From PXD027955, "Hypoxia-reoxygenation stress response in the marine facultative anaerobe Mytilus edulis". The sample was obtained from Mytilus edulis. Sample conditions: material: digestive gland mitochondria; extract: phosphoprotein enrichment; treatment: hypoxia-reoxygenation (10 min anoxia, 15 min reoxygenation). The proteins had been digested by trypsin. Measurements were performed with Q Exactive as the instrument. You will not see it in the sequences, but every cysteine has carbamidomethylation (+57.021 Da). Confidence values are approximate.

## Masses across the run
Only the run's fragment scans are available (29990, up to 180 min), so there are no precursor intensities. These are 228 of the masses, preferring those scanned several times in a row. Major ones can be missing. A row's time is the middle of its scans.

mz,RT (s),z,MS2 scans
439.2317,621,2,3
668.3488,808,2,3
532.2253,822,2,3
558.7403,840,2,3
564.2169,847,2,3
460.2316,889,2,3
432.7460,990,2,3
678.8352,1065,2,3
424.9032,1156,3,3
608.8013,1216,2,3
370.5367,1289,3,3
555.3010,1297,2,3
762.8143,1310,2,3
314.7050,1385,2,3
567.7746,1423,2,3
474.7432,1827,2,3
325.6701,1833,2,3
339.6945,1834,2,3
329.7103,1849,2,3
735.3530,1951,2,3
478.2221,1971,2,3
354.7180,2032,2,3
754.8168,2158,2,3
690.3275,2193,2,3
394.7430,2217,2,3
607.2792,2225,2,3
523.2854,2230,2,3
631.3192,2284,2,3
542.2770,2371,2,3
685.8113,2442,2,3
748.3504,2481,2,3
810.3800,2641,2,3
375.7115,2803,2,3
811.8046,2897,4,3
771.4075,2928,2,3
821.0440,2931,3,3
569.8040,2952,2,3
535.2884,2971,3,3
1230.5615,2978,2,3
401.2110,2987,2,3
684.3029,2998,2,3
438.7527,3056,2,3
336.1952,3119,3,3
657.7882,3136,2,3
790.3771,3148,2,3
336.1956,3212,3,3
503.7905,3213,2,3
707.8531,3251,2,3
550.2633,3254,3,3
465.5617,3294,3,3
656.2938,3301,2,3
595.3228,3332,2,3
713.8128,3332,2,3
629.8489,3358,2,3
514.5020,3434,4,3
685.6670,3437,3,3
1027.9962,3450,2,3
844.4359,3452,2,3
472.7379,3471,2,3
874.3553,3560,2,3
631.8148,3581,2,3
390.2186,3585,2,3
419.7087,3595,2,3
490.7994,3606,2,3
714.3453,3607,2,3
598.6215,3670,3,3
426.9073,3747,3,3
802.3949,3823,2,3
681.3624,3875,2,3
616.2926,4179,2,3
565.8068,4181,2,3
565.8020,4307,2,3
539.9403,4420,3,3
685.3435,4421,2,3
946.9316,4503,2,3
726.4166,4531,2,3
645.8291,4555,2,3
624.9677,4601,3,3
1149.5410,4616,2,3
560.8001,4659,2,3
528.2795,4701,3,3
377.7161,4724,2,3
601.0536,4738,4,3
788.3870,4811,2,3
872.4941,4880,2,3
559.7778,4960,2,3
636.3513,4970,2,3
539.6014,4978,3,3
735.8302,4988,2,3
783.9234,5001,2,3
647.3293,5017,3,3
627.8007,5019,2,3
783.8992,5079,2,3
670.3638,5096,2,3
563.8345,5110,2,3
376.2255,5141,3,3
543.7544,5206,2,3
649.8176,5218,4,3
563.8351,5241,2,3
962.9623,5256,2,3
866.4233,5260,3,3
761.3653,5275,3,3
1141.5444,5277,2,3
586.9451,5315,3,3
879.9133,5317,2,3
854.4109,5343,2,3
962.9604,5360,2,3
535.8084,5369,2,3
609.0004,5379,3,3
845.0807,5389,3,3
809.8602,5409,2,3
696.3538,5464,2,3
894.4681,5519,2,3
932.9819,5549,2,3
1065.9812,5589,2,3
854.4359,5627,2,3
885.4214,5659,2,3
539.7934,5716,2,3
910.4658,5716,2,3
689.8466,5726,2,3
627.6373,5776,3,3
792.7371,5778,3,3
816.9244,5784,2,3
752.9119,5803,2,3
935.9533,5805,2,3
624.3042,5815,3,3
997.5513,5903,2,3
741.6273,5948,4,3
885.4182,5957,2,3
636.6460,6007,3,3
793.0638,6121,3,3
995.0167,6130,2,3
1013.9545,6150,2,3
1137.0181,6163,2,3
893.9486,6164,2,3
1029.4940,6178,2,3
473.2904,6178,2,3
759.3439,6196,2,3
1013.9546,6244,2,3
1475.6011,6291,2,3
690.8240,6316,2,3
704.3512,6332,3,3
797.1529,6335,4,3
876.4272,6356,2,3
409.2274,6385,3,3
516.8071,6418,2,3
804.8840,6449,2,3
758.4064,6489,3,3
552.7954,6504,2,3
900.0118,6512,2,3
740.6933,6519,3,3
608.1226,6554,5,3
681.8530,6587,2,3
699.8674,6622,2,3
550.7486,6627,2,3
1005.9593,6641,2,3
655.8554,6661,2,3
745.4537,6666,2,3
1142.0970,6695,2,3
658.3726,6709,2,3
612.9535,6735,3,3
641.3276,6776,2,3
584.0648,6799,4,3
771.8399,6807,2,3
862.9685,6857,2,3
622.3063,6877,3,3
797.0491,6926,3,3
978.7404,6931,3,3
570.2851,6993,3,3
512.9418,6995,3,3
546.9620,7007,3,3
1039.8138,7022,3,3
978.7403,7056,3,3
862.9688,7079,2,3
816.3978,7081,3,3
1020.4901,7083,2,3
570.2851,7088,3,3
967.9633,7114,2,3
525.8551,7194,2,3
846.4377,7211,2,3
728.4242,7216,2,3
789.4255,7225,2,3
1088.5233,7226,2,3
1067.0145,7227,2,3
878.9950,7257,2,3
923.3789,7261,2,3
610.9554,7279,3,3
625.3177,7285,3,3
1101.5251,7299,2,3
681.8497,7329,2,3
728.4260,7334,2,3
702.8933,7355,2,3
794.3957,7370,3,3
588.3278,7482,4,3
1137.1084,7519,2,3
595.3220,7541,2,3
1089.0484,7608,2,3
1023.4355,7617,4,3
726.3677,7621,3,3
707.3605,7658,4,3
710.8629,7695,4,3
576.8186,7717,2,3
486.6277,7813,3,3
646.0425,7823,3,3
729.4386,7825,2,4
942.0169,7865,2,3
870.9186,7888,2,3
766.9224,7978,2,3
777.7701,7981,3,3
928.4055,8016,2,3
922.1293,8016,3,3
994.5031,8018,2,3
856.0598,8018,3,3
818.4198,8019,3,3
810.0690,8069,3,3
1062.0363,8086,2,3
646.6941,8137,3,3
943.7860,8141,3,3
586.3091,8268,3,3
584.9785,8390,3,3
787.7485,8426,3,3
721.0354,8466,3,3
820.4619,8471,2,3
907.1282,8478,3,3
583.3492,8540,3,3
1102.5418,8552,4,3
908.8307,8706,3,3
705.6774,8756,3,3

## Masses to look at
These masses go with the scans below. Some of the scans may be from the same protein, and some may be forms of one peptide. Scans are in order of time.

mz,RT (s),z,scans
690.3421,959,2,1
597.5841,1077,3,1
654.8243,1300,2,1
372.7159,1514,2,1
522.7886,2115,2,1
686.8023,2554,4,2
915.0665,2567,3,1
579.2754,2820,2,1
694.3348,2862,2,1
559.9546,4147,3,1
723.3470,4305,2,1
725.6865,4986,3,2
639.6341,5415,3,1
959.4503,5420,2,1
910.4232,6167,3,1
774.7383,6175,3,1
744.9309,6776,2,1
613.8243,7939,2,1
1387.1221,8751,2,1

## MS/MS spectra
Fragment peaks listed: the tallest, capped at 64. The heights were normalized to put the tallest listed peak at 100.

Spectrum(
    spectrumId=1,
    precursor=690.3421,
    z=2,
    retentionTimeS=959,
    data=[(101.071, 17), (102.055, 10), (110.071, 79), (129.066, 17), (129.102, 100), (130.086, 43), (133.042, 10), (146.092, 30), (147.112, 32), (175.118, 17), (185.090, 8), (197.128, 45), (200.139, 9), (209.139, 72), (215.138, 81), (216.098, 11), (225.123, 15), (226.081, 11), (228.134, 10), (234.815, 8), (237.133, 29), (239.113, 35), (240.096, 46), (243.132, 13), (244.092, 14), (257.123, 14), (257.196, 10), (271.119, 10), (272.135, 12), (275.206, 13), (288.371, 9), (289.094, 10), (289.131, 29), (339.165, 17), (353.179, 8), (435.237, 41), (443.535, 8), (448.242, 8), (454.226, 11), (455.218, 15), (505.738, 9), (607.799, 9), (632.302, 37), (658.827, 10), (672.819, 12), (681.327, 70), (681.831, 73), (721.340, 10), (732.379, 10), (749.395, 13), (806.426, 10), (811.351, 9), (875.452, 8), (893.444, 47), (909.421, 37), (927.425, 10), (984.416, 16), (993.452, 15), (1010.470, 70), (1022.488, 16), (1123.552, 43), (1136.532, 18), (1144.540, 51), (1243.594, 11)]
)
Labelled peaks: 129.102: y1-H2O+; 681.831: prec-NH3++; 681.327: prec-H2O++; 1010.470: y8+; 240.096: b2-NH3+; 1123.552: y9+; 130.086: y1-NH3+; 435.237: y3+; 909.421: y7+; 239.113: b2-H2O+; 147.112: y1+; 101.071: a1+; 455.218: y7++; 993.452: y8-NH3+; 257.123: b2+; 749.395: y6+; 275.206: y2+; 454.226: b4-NH3+; 133.042: Imm-C(cam); 257.196: y2-H2O+; 927.425: b8-H2O+; 505.738: y8++; 353.179: b3-NH3+
Best hit: QQITCQSVCKK
How sure: 0.99
From: Transmembrane 9 superfamily member (MEDL_65422, A0A8S3V8G7)

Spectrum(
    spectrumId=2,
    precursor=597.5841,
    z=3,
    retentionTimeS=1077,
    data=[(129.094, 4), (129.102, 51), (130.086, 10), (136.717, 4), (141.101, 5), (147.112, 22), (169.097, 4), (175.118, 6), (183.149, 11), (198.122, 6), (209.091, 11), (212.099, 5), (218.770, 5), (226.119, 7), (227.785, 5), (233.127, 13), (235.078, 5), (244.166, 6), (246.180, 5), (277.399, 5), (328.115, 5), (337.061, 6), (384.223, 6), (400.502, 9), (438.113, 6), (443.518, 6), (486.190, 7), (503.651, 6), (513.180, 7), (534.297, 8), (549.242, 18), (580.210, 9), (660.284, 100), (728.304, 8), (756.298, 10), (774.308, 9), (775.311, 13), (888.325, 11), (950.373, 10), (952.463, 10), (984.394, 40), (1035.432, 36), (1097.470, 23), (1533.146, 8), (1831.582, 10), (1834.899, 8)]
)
Labelled peaks: none made
Best hit: no peptide assigned

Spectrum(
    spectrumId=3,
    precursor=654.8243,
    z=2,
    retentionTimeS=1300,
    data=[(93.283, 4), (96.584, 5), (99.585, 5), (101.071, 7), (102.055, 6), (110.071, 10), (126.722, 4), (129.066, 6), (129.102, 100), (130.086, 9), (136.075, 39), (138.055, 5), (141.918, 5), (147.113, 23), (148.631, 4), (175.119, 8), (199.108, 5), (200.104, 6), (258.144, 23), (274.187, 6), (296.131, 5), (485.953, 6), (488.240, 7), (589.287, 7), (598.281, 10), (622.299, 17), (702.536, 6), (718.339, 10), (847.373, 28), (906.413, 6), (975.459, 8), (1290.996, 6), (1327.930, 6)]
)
Labelled peaks: 129.102: y1-H2O+; 136.075: Imm-Y; 847.373: y7+; 258.144: y2-NH3+; 147.113: y1+; 598.281: y10++; 718.339: y6+; 130.086: y1-NH3+; 975.459: y8+; 589.287: y5+; 101.071: Imm-Q; 488.240: y8++; 102.055: Imm-E; 906.413: b8+
Best hit: IGYKEEADQQK
How sure: 0.98
From: VPS13A_C (MEDL_26449, A0A8S3RV46)

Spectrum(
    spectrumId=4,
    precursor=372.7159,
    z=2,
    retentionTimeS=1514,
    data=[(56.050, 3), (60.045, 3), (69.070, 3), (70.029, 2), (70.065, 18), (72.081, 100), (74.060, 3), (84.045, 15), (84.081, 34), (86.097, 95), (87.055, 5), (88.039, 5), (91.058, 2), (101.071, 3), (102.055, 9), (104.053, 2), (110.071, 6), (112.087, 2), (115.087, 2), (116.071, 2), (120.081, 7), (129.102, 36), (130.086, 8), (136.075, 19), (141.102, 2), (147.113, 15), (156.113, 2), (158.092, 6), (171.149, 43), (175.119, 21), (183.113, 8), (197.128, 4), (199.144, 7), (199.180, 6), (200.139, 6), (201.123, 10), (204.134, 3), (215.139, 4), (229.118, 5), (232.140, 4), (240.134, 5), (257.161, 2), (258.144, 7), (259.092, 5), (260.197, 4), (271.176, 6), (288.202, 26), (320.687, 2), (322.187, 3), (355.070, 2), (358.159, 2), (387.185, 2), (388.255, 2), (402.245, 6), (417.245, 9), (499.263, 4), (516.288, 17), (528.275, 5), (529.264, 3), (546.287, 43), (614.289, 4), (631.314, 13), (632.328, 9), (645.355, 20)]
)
Labelled peaks: none made
Best hit: unassigned

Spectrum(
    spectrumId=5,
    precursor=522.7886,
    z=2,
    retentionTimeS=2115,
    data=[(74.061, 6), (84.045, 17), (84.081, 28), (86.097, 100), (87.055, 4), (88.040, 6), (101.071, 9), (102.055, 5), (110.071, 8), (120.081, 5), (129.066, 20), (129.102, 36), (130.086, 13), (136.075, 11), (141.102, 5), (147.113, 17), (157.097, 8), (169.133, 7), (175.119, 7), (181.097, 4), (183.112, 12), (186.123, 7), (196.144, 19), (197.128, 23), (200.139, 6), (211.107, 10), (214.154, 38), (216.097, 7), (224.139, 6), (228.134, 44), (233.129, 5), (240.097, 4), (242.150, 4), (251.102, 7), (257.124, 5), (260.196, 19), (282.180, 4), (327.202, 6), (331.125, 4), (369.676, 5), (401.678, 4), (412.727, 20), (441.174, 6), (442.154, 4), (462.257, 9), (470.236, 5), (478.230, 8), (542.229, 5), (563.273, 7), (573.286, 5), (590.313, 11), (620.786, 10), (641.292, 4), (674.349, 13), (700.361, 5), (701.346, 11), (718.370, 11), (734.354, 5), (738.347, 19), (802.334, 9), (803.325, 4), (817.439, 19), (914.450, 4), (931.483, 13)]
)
Labelled peaks: 86.097: Imm-L/I; 228.134: b2+; 129.102: y1-H2O+; 84.081: Imm-K-NH3; 260.196: y2+; 817.439: y7+; 147.113: y1+; 84.045: Imm-Q-NH3; 931.483: y8+; 130.086: y1-NH3+; 718.370: y6+; 701.346: y6-NH3+; 590.313: y5+; 211.107: b2-NH3+; 462.257: y4+; 101.071: Imm-Q; 200.139: a2+; 88.040: Imm-D; 327.202: b3+; 573.286: y5-NH3+; 700.361: y6-H2O+; 470.236: int NVQQ; 87.055: Imm-N; 331.125: int QSD; 914.450: y8-NH3+
Best hit: INVQQSDIK
How sure: 0.99
From: VPS13A_C (MEDL_26449, A0A8S3RV46)

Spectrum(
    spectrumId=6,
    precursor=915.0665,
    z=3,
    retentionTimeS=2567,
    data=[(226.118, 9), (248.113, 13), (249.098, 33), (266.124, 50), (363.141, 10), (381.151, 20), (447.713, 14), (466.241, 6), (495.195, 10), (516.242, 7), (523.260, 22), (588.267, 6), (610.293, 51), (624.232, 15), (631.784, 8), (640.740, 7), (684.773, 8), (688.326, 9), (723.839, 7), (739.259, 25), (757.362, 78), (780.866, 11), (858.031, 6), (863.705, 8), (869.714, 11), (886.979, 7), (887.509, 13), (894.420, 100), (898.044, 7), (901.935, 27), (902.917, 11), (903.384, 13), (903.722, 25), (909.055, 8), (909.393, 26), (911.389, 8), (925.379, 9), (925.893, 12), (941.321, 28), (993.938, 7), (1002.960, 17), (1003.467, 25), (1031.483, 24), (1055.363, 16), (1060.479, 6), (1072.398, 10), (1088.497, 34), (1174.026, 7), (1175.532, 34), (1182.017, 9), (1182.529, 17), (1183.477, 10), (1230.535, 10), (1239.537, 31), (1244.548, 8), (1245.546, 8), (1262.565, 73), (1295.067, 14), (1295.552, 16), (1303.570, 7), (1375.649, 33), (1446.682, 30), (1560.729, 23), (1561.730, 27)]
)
Labelled peaks: 894.420: y8+; 757.362: y7+; 1262.565: y12+; 610.293: y6+; 266.124: b2+; 1088.497: y10+; 1175.532: y11+; 249.098: b2-NH3+; 1375.649: y13+; 1239.537: y23++; 1446.682: y14+; 941.321: b8+; 1561.730: y15+ isotope; 901.935: y17++; 909.393: prec-NH3+++; 739.259: b6+; 1003.467: y19++ isotope; 1031.483: y9+; 1560.729: y15+; 523.260: y5+; 381.151: b3+; 1002.960: y19++; 1182.529: y22++ isotope; 1055.363: b9+; 624.232: b5+; 447.713: y8++; 248.113: b2-H2O+; 780.866: y15++; 1230.535: y23-H2O++; 363.141: b3-H2O+; 495.195: b4+; 1182.017: y22++; 688.326: y13++; 925.379: b17++; 1245.546: y12-NH3+; 684.773: b12++; 909.055: prec-H2O+++; 631.784: y12++; 1244.548: y12-H2O+; 516.242: y9++; 723.839: y14++; 640.740: b11-NH3++; 1303.570: y24++; 1060.479: y20++; 466.241: y4+; 588.267: y11++
Best hit: HQDNEDSDNKNALSSGHHFSGSFGR
How sure: 0.99
From: Apextrin C-terminal domain-containing protein (MEDL_66263, A0A8S3VEZ4)

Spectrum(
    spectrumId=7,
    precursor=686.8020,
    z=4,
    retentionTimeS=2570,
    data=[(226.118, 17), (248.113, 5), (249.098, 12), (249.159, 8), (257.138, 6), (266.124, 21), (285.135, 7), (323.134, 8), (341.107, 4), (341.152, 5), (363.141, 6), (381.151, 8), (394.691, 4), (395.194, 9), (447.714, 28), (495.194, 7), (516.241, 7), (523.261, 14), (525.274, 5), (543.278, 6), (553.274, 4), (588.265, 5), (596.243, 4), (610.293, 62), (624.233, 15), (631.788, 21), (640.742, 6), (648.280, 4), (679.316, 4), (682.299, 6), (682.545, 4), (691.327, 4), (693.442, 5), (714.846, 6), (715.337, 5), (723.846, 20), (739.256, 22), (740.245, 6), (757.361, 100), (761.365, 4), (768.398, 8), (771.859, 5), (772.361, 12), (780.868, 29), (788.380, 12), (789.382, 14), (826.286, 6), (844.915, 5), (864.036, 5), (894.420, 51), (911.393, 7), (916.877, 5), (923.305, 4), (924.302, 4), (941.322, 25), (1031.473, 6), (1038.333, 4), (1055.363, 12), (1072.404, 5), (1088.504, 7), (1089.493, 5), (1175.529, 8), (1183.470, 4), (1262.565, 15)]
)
Labelled peaks: 757.361: y7+; 610.293: y6+; 894.420: y8+; 780.868: y15++; 447.714: y8++; 941.322: b8+; 739.256: b6+; 266.124: b2+; 631.788: y12++; 723.846: y14++; 1262.565: y12+; 624.233: b5+; 523.261: y5+; 1055.363: b9+; 249.098: b2-NH3+; 772.361: y15-NH3++; 1175.529: y11+; 381.151: b3+; 516.241: y9++; 285.135: int HF; 1088.504: y10+; 495.194: b4+; 640.742: b11-NH3++; 682.299: prec-NH3++++; 257.138: int HF-CO; 1031.473: y9+; 714.846: y14-H2O++; 363.141: b3-H2O+; 588.265: y11++; 916.877: b17-NH3++; 771.859: y15-H2O++; 844.915: y16++; 248.113: b2-H2O+; 715.337: y14-NH3++; 682.545: prec-NH3++++ isotope; 679.316: y13-H2O++; 1038.333: b9-NH3+; 596.243: a5+; 924.302: b8-NH3+; 923.305: b8-H2O+; 1183.470: b10+
Best hit: HQDNEDSDNKNALSSGHHFSGSFGR with an M+1 precursor
How sure: 0.99
From: Apextrin C-terminal domain-containing protein (MEDL_66263, A0A8S3VEZ4)

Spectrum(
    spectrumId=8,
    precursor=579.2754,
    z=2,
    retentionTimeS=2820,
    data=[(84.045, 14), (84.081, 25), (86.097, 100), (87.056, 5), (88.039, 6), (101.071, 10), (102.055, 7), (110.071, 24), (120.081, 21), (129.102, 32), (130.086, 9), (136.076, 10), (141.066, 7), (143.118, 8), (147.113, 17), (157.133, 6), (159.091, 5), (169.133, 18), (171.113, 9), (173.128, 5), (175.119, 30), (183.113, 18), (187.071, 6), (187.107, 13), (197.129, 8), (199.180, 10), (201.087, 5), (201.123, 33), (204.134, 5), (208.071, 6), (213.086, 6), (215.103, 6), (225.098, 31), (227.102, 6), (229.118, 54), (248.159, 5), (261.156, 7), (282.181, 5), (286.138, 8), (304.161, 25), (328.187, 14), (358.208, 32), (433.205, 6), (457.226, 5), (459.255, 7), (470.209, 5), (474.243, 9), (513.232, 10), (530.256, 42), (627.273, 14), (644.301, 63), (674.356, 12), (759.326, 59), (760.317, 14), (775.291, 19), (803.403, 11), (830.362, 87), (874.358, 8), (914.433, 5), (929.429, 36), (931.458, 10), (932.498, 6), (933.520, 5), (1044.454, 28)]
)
Labelled peaks: none made
Best hit: no confident match

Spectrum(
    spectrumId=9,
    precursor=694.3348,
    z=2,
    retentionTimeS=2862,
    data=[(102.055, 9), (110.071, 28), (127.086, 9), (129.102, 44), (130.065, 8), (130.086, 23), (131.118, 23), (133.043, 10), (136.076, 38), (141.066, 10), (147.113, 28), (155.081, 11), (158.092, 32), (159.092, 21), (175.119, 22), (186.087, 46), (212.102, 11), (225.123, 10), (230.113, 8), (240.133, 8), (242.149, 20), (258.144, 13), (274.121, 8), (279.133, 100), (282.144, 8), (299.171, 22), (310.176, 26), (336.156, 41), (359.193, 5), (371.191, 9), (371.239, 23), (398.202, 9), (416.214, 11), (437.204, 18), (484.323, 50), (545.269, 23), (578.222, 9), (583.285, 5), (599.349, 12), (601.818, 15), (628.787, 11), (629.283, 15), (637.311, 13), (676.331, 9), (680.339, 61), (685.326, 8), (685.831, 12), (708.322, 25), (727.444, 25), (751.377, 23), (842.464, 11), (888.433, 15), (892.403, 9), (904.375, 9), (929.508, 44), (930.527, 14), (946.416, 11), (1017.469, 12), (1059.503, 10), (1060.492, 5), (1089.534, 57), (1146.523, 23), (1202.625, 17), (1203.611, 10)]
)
Labelled peaks: 680.339: y5+; 129.102: y1-H2O+; 136.076: Imm-Y; 147.113: y1+; 110.071: Imm-H; 310.176: y2+; 708.322: b6+; 751.377: y6+; 130.086: y1-NH3+; 1146.523: y9+; 159.092: Imm-W; 242.149: b2+; 629.283: y10-NH3++; 888.433: y7+; 685.831: prec-H2O++ isotope; 1017.469: y8+; 628.787: y10-H2O++; 225.123: b2-NH3+; 102.055: Imm-E; 371.191: b3+; 892.403: b8+; 685.326: prec-H2O++; 583.285: y4+; 1060.492: b9-H2O+
Best hit: IQEEHAPSWYK
How sure: 0.99
From: Cytochrome c oxidase subunit 3 (A0A2C9PH97)

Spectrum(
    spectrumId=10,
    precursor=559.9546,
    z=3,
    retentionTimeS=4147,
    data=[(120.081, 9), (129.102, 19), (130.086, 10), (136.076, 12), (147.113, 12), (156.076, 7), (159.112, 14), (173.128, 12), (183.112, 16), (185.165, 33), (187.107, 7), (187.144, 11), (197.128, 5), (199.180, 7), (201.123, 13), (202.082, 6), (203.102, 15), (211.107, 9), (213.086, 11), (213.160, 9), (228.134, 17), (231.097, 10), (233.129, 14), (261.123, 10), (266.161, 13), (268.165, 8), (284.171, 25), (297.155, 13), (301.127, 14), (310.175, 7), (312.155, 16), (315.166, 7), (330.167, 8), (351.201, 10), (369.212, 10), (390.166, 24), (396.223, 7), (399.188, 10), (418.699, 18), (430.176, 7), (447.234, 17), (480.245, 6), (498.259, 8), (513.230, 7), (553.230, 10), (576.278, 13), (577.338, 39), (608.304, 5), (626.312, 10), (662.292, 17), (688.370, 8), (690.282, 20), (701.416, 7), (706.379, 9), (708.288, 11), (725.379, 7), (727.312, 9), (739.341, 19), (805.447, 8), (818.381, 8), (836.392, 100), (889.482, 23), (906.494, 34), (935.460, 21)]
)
Labelled peaks: 836.392: y6+; 284.171: y2+; 390.166: int PYE; 935.460: y7+; 690.282: int PYEYH; 739.341: y5+; 129.102: y1-H2O+; 418.699: y6++; 447.234: y3+; 228.134: b2+; 312.155: int VET-H2O; 266.161: y2-H2O+; 297.155: b3-H2O+; 576.278: y4+; 147.113: y1+; 136.076: Imm-Y; 130.086: y1-NH3+; 626.312: b6-H2O+; 553.230: int PYEY; 211.107: b2-NH3+; 818.381: y6-H2O+; 330.167: int VET; 396.223: b4-H2O+; 725.379: b7-H2O+; 315.166: b3+
Best hit: LNSVETVVPYEYHK
How sure: 0.99
From: Transmembrane 9 superfamily member (MEDL_65422, A0A8S3V8G7)

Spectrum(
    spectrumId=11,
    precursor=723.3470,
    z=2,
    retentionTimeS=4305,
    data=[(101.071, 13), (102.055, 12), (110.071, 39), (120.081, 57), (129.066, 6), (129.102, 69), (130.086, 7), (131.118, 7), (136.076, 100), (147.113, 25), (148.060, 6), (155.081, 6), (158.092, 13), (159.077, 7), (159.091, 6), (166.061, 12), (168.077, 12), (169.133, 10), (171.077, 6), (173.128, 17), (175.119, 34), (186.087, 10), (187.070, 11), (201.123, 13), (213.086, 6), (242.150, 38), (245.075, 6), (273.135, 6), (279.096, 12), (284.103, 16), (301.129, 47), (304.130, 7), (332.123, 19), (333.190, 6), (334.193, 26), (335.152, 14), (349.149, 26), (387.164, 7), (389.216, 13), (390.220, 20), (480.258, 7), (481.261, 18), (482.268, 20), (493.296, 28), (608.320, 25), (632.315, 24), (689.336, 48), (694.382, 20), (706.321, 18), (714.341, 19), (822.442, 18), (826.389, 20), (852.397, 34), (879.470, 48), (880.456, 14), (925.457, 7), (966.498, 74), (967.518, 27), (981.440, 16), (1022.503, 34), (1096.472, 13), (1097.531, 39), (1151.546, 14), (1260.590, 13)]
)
Labelled peaks: 136.076: Imm-Y; 966.498: y10+; 879.470: y9+; 1097.531: y11+; 175.119: y1+; 349.149: b3+; 694.382: y6+; 332.123: b3-NH3+; 714.341: prec-H2O++; 822.442: y8+; 158.092: a2+; 1260.590: y12+; 101.071: a1+; 168.077: b2-H2O+; 186.087: b2+
Best hit: QGYMSGGAGYVISR
How sure: 0.99
From: N-acetylgalactosaminide beta-1,3-galactosyltransferase (MEDL_21436, A0A8S3RK95)
Probable co-eluting peptide: ADYDEYGPSICR, 2+, precursor 723.31. Ions: 187.070: b2+; 632.315: y5+; 689.336: y6+; 852.397: y7+; 981.440: y8+; 1096.472: y9+

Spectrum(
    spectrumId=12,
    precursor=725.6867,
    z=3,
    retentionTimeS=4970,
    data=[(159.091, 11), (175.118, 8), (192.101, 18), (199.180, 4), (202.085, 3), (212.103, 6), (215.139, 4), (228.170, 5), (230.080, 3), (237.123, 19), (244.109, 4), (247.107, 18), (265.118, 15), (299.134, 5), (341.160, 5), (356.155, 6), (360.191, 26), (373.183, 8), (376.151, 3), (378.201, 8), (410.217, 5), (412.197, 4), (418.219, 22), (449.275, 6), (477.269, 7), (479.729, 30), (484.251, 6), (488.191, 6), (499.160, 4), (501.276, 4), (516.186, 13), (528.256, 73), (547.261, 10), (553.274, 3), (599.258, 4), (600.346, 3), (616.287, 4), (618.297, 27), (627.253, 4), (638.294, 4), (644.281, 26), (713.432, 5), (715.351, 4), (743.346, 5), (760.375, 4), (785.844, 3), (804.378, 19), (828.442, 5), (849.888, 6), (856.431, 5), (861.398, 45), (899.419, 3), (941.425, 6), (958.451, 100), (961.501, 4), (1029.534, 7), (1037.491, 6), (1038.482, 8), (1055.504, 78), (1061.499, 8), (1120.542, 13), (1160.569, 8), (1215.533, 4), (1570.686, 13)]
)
Labelled peaks: 958.451: y8+; 1055.504: y9+; 528.256: y9++; 861.398: y7+; 479.729: y8++; 618.297: y5+; 360.191: b3-H2O+; 418.219: y3+; 804.378: y6+; 237.123: a2+; 247.107: b2-H2O+; 265.118: b2+; 1120.542: b10+; 516.186: int PNSGC; 1570.686: y14+; 159.091: Imm-W; 547.261: y4+; 378.201: b3+; 175.118: y1+; 1038.482: y9-NH3+; 477.269: b4+; 1037.491: y9-H2O+; 356.155: int PNSG; 212.103: int PN; 941.425: y8-NH3+; 449.275: a4+; 849.888: y15++; 341.160: int PGW; 299.134: int PNS; 228.170: int VK; 215.139: int TL; 412.197: int PGWA; 1215.533: y10+; 244.109: int GW; 638.294: int PPGWAE; 785.844: y14++; 899.419: y16++
Best hit: YTLVKPNSGCPPGWAEGWR
How sure: 0.99
From: Apextrin C-terminal domain-containing protein (MEDL_66263, A0A8S3VEZ4)

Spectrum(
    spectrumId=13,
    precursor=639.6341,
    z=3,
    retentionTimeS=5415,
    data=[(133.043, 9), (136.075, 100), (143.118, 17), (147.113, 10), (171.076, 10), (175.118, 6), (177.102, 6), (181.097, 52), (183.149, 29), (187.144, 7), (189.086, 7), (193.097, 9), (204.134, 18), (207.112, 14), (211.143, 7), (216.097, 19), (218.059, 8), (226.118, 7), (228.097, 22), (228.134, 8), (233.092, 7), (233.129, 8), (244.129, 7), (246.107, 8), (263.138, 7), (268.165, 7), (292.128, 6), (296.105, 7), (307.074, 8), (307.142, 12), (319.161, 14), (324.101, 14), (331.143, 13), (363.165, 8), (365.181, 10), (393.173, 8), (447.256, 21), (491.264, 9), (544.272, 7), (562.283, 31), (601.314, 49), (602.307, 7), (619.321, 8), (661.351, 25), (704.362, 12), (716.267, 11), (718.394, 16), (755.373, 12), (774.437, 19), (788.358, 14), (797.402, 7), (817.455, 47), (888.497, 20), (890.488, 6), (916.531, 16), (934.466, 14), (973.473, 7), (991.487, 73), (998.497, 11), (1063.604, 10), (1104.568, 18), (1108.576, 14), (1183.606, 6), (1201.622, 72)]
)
Labelled peaks: 136.075: Imm-Y; 991.487: y9+; 1201.622: y11+; 601.314: y11++; 562.283: y5+; 183.149: int PI-CO; 661.351: y6+; 228.097: int STG-H2O; 447.256: y4+; 774.437: y7+; 1104.568: y10+; 204.134: y2+; 324.101: b2+; 319.161: y3+; 934.466: y8+; 331.143: int IGC; 716.267: b6+; 171.076: int ST-H2O; 147.113: y1+; 133.043: Imm-C(cam); 218.059: int GC; 246.107: int STG; 189.086: int ST; 296.105: a2+; 973.473: y9-H2O+; 268.165: int PIG; 244.129: int DK; 544.272: y5-H2O+; 797.402: y15++; 211.143: int PI; 1183.606: y11-H2O+
Best hit: YCSTGFPIGCLVDKDGK
How sure: 0.99
From: Transmembrane 9 superfamily member (MEDL_65422, A0A8S3V8G7)

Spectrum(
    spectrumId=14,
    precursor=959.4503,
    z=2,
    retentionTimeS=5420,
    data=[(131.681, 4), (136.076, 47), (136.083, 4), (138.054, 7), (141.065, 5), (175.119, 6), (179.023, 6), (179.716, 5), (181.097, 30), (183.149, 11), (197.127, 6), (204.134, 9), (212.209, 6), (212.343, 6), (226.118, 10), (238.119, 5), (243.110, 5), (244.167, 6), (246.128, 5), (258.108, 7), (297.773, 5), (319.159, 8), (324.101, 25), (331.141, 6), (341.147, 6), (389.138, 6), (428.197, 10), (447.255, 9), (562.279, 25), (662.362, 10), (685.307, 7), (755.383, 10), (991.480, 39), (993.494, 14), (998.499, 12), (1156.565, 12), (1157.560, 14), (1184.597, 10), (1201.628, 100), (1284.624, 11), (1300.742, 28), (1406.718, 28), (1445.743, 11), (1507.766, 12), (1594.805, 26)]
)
Labelled peaks: 1201.628: y11+; 136.076: Imm-Y; 991.480: y9+; 324.101: b2+; 562.279: y5+; 1184.597: y11-NH3+; 428.197: int PIGC; 204.134: y2+; 447.255: y4+; 319.159: y3+; 331.141: int IGC
Best hit: YCSTGFPIGCLVDKDGK with an M+1 precursor
How sure: 0.90
From: Transmembrane 9 superfamily member (MEDL_65422, A0A8S3V8G7)

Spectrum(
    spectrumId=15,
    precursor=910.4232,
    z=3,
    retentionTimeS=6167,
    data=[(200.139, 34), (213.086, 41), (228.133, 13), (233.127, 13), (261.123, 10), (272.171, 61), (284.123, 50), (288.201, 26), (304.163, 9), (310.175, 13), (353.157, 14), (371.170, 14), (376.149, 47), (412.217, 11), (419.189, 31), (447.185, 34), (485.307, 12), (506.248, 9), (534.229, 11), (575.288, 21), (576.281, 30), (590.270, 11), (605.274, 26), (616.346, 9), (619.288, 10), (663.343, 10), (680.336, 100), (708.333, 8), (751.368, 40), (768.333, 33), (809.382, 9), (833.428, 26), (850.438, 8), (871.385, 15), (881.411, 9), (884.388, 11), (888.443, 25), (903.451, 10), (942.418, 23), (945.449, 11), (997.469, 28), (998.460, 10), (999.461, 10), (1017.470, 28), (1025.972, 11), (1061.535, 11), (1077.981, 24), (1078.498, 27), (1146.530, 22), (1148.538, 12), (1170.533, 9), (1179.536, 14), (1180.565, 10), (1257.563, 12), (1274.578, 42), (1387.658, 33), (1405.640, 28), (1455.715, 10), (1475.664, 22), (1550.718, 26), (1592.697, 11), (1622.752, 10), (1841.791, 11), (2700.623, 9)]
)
Compared with scan 9, this peptide measures about 1341.59 Da heavier. Shared peaks include that scan's y2+, y5+, y6+, y7+, y8+ and y9+.
Labelled peaks: 680.336: y5+; 284.123: int PDA; 376.149: b3+; 1274.578: y10+; 213.086: int PD; 751.368: y6+; 200.139: int AK; 447.185: b4+; 1387.658: y11+; 768.333: int PSWYAY; 419.189: a4+; 1017.470: y8+; 1550.718: y12+; 888.443: y7+; 1077.981: y17++; 1146.530: y9+; 575.288: b5+; 1179.536: b10+; 353.157: int PSW-H2O; 371.170: int PSW; 310.175: y2+; 233.127: a2+; 1257.563: y10-NH3+; 945.449: b8+; 884.388: y14-NH3++; 412.217: int PDAK; 590.270: b10++; 534.229: int PSWY; 261.123: b2+; 1455.715: b12+; 999.461: y8-H2O+
Best hit: YPDAKPSWYAYIQEEHAPSWYK
How sure: 0.99
From: Cytochrome c oxidase subunit 3 (A0A2C9PH97)

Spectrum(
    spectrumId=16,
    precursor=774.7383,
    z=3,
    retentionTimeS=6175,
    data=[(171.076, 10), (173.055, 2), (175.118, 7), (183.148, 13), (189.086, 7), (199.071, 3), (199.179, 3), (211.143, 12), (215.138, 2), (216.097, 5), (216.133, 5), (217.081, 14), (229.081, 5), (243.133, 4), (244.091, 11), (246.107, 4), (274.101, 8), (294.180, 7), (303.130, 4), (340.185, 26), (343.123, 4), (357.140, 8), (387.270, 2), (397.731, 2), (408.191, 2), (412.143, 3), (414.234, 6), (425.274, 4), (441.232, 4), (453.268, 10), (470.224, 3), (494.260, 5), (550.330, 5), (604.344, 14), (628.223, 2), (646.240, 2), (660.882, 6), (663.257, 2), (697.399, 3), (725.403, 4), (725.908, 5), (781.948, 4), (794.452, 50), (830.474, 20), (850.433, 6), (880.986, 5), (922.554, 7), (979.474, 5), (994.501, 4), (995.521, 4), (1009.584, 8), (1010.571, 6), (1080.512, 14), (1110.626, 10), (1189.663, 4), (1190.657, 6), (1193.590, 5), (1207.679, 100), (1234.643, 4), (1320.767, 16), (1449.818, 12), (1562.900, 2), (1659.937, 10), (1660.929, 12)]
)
Labelled peaks: 1207.679: y10+; 794.452: y6+; 340.185: int PIE; 830.474: y14++; 1320.767: y11+; 217.081: b2+; 604.344: y10++; 183.148: int PI-CO; 211.143: int PI; 1449.818: y12+; 1660.929: y14+ isotope; 453.268: y7-NH3++; 1659.937: y14+; 1110.626: y9+; 1009.584: y8+; 274.101: b3+; 922.554: y7+; 175.118: y1+; 189.086: a2+; 414.234: int PTSK; 1190.657: y10-NH3+; 660.882: y11++; 725.908: y12++ isotope; 216.133: int SK; 550.330: y4+; 880.986: y15++; 216.097: int NT; 725.403: y12++; 441.232: int TPIE; 246.107: a3+; 343.123: b4-H2O+; 303.130: int SNT; 1189.663: y10-H2O+; 243.133: int IE; 781.948: y13++; 697.399: y5+; 199.071: b2-H2O+; 173.055: int DG; 397.731: y6++; 1562.900: y13+; 646.240: b7-NH3+; 408.191: int PFY; 387.270: y3+; 663.257: b7+; 215.138: int IE-CO
Best hit: TDGSSNTPIELPTSKPFYLVR
How sure: 0.99
From: Apextrin C-terminal domain-containing protein (MEDL_66263, A0A8S3VEZ4)

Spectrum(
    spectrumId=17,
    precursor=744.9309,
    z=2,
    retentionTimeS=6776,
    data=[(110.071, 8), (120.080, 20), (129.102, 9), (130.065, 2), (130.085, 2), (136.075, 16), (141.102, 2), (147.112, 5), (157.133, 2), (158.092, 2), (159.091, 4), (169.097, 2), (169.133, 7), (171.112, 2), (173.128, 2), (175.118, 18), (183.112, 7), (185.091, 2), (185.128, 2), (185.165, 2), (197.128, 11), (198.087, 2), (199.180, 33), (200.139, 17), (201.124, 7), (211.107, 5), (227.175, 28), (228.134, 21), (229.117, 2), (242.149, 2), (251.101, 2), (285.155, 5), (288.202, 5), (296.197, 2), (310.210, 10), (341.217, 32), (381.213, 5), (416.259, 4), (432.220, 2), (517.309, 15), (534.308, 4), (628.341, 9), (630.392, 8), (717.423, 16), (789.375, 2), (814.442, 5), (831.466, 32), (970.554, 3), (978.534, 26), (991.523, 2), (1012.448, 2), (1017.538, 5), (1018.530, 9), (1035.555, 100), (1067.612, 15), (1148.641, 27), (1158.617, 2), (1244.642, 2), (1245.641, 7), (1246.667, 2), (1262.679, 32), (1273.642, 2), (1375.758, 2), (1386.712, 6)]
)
Labelled peaks: 1035.555: y9+; 199.180: a2+; 831.466: y7+; 1262.679: y11+; 341.217: b3+; 227.175: b2+; 1148.641: y10+; 978.534: y8+; 228.134: int LN; 120.080: Imm-F; 175.118: y1+; 200.139: int LN-CO; 717.423: y6+; 517.309: y4+; 1018.530: y9-NH3+; 630.392: y5+; 201.124: int SL; 183.112: int SL-H2O; 814.442: y7-NH3+; 285.155: int NLG; 1017.538: y9-H2O+; 288.202: y2+; 416.259: y3+; 1375.758: y12+; 158.092: y1-NH3+; 171.112: int LG; 242.149: int QI; 173.128: int SL-CO; 432.220: int NLGF
Best hit: ILNLGFNSLTQIR
How sure: 0.99
From: Uncharacterized protein (MEDL_62856, A0A8S3V091)

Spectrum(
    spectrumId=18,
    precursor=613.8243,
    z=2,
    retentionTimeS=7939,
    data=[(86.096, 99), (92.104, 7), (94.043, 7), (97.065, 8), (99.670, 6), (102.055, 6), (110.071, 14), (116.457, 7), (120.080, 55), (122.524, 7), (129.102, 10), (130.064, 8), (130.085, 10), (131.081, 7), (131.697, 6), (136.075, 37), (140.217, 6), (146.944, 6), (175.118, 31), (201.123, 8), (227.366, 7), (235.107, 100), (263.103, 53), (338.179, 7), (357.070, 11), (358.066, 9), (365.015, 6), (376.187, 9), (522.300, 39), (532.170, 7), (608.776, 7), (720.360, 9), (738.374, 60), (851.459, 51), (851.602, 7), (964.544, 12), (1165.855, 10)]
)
Labelled peaks: 235.107: a2+; 86.096: Imm-L/I; 738.374: y6+; 120.080: Imm-F; 263.103: b2+; 851.459: y7+; 522.300: y4+; 136.075: Imm-Y; 175.118: y1+; 964.544: y8+; 376.187: b3+; 720.360: y6-H2O+; 338.179: y2+
Best hit: DFLLTDLAYR
How sure: 0.99
From: guanylate cyclase (MEDL_6492, A0A8S3Q745)

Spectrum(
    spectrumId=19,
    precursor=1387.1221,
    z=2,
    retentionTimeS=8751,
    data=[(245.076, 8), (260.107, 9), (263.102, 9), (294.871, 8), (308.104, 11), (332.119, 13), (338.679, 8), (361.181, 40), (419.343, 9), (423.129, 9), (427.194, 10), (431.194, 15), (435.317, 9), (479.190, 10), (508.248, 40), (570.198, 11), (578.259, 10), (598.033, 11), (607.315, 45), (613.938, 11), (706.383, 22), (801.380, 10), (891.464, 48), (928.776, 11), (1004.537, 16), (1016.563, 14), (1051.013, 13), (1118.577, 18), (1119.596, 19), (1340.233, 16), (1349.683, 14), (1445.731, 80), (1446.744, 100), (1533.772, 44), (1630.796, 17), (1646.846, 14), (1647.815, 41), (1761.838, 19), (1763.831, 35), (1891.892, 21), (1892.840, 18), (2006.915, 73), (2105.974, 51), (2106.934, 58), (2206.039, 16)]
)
Labelled peaks: 1446.744: y13+ isotope; 1445.731: y13+; 891.464: y8+; 607.315: y5+; 508.248: y4+; 361.181: y3+; 706.383: y6+; 1761.838: y16+; 1118.577: y10+; 1004.537: y9+; 570.198: b4+; 423.129: int DFC; 263.102: b2+
Best hit: FDFCVVDEDNSPTENLGQVVFGER
How sure: 0.99
From: Transmembrane 9 superfamily member (MEDL_65422, A0A8S3V8G7)

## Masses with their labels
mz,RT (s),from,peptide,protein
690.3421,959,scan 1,QQITCQSVCKK,Transmembrane 9 superfamily member (A0A8S3V8G7)
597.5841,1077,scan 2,no label,-
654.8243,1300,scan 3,IGYKEEADQQK,VPS13A_C (A0A8S3RV46)
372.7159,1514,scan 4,no label,-
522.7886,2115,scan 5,INVQQSDIK,VPS13A_C (A0A8S3RV46)
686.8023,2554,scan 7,HQDNEDSDNKNALSSGHHFSGSFGR with an M+1 precursor,Apextrin C-terminal domain-containing protein (A0A8S3VEZ4)
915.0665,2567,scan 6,HQDNEDSDNKNALSSGHHFSGSFGR,Apextrin C-terminal domain-containing protein (A0A8S3VEZ4)
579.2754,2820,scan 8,no label,-
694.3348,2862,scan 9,IQEEHAPSWYK,Cytochrome c oxidase subunit 3 (A0A2C9PH97)
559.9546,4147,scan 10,LNSVETVVPYEYHK,Transmembrane 9 superfamily member (A0A8S3V8G7)
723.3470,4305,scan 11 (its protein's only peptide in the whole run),QGYMSGGAGYVISR,"N-acetylgalactosaminide beta-1,3-galactosyltransferase (A0A8S3RK95) (rests on one peptide)"
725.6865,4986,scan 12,YTLVKPNSGCPPGWAEGWR,Apextrin C-terminal domain-containing protein (A0A8S3VEZ4)
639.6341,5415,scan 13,YCSTGFPIGCLVDKDGK,Transmembrane 9 superfamily member (A0A8S3V8G7)
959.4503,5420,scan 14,YCSTGFPIGCLVDKDGK with an M+1 precursor,Transmembrane 9 superfamily member (A0A8S3V8G7)
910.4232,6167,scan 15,YPDAKPSWYAYIQEEHAPSWYK,Cytochrome c oxidase subunit 3 (A0A2C9PH97)
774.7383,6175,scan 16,TDGSSNTPIELPTSKPFYLVR,Apextrin C-terminal domain-containing protein (A0A8S3VEZ4)
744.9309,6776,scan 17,ILNLGFNSLTQIR,Uncharacterized protein (A0A8S3V091)
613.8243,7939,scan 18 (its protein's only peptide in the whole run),DFLLTDLAYR,guanylate cyclase (A0A8S3Q745) (rests on one peptide)
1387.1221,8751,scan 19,FDFCVVDEDNSPTENLGQVVFGER,Transmembrane 9 superfamily member (A0A8S3V8G7)

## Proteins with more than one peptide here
- Scans 1, 10, 13, 14 and 19: 4 peptides of Transmembrane 9 superfamily member (MEDL_65422, A0A8S3V8G7). These scans cover residues 38-75, 87-97 and 144-160 of its 640 residues.
- Scans 3 and 5: 2 peptides of VPS13A_C (MEDL_26449, A0A8S3RV46). These scans cover residues 912-922 and 1767-1775 of its 2455 residues.
- Scans 6, 7, 12 and 16: 3 peptides of Apextrin C-terminal domain-containing protein (MEDL_66263, A0A8S3VEZ4). These scans cover residues 25-68 and 151-171 of its 223 residues.
- Scans 9 and 15: 2 peptides of Cytochrome c oxidase subunit 3 (A0A2C9PH97). These scans cover residues 91-112 of its 119 residues.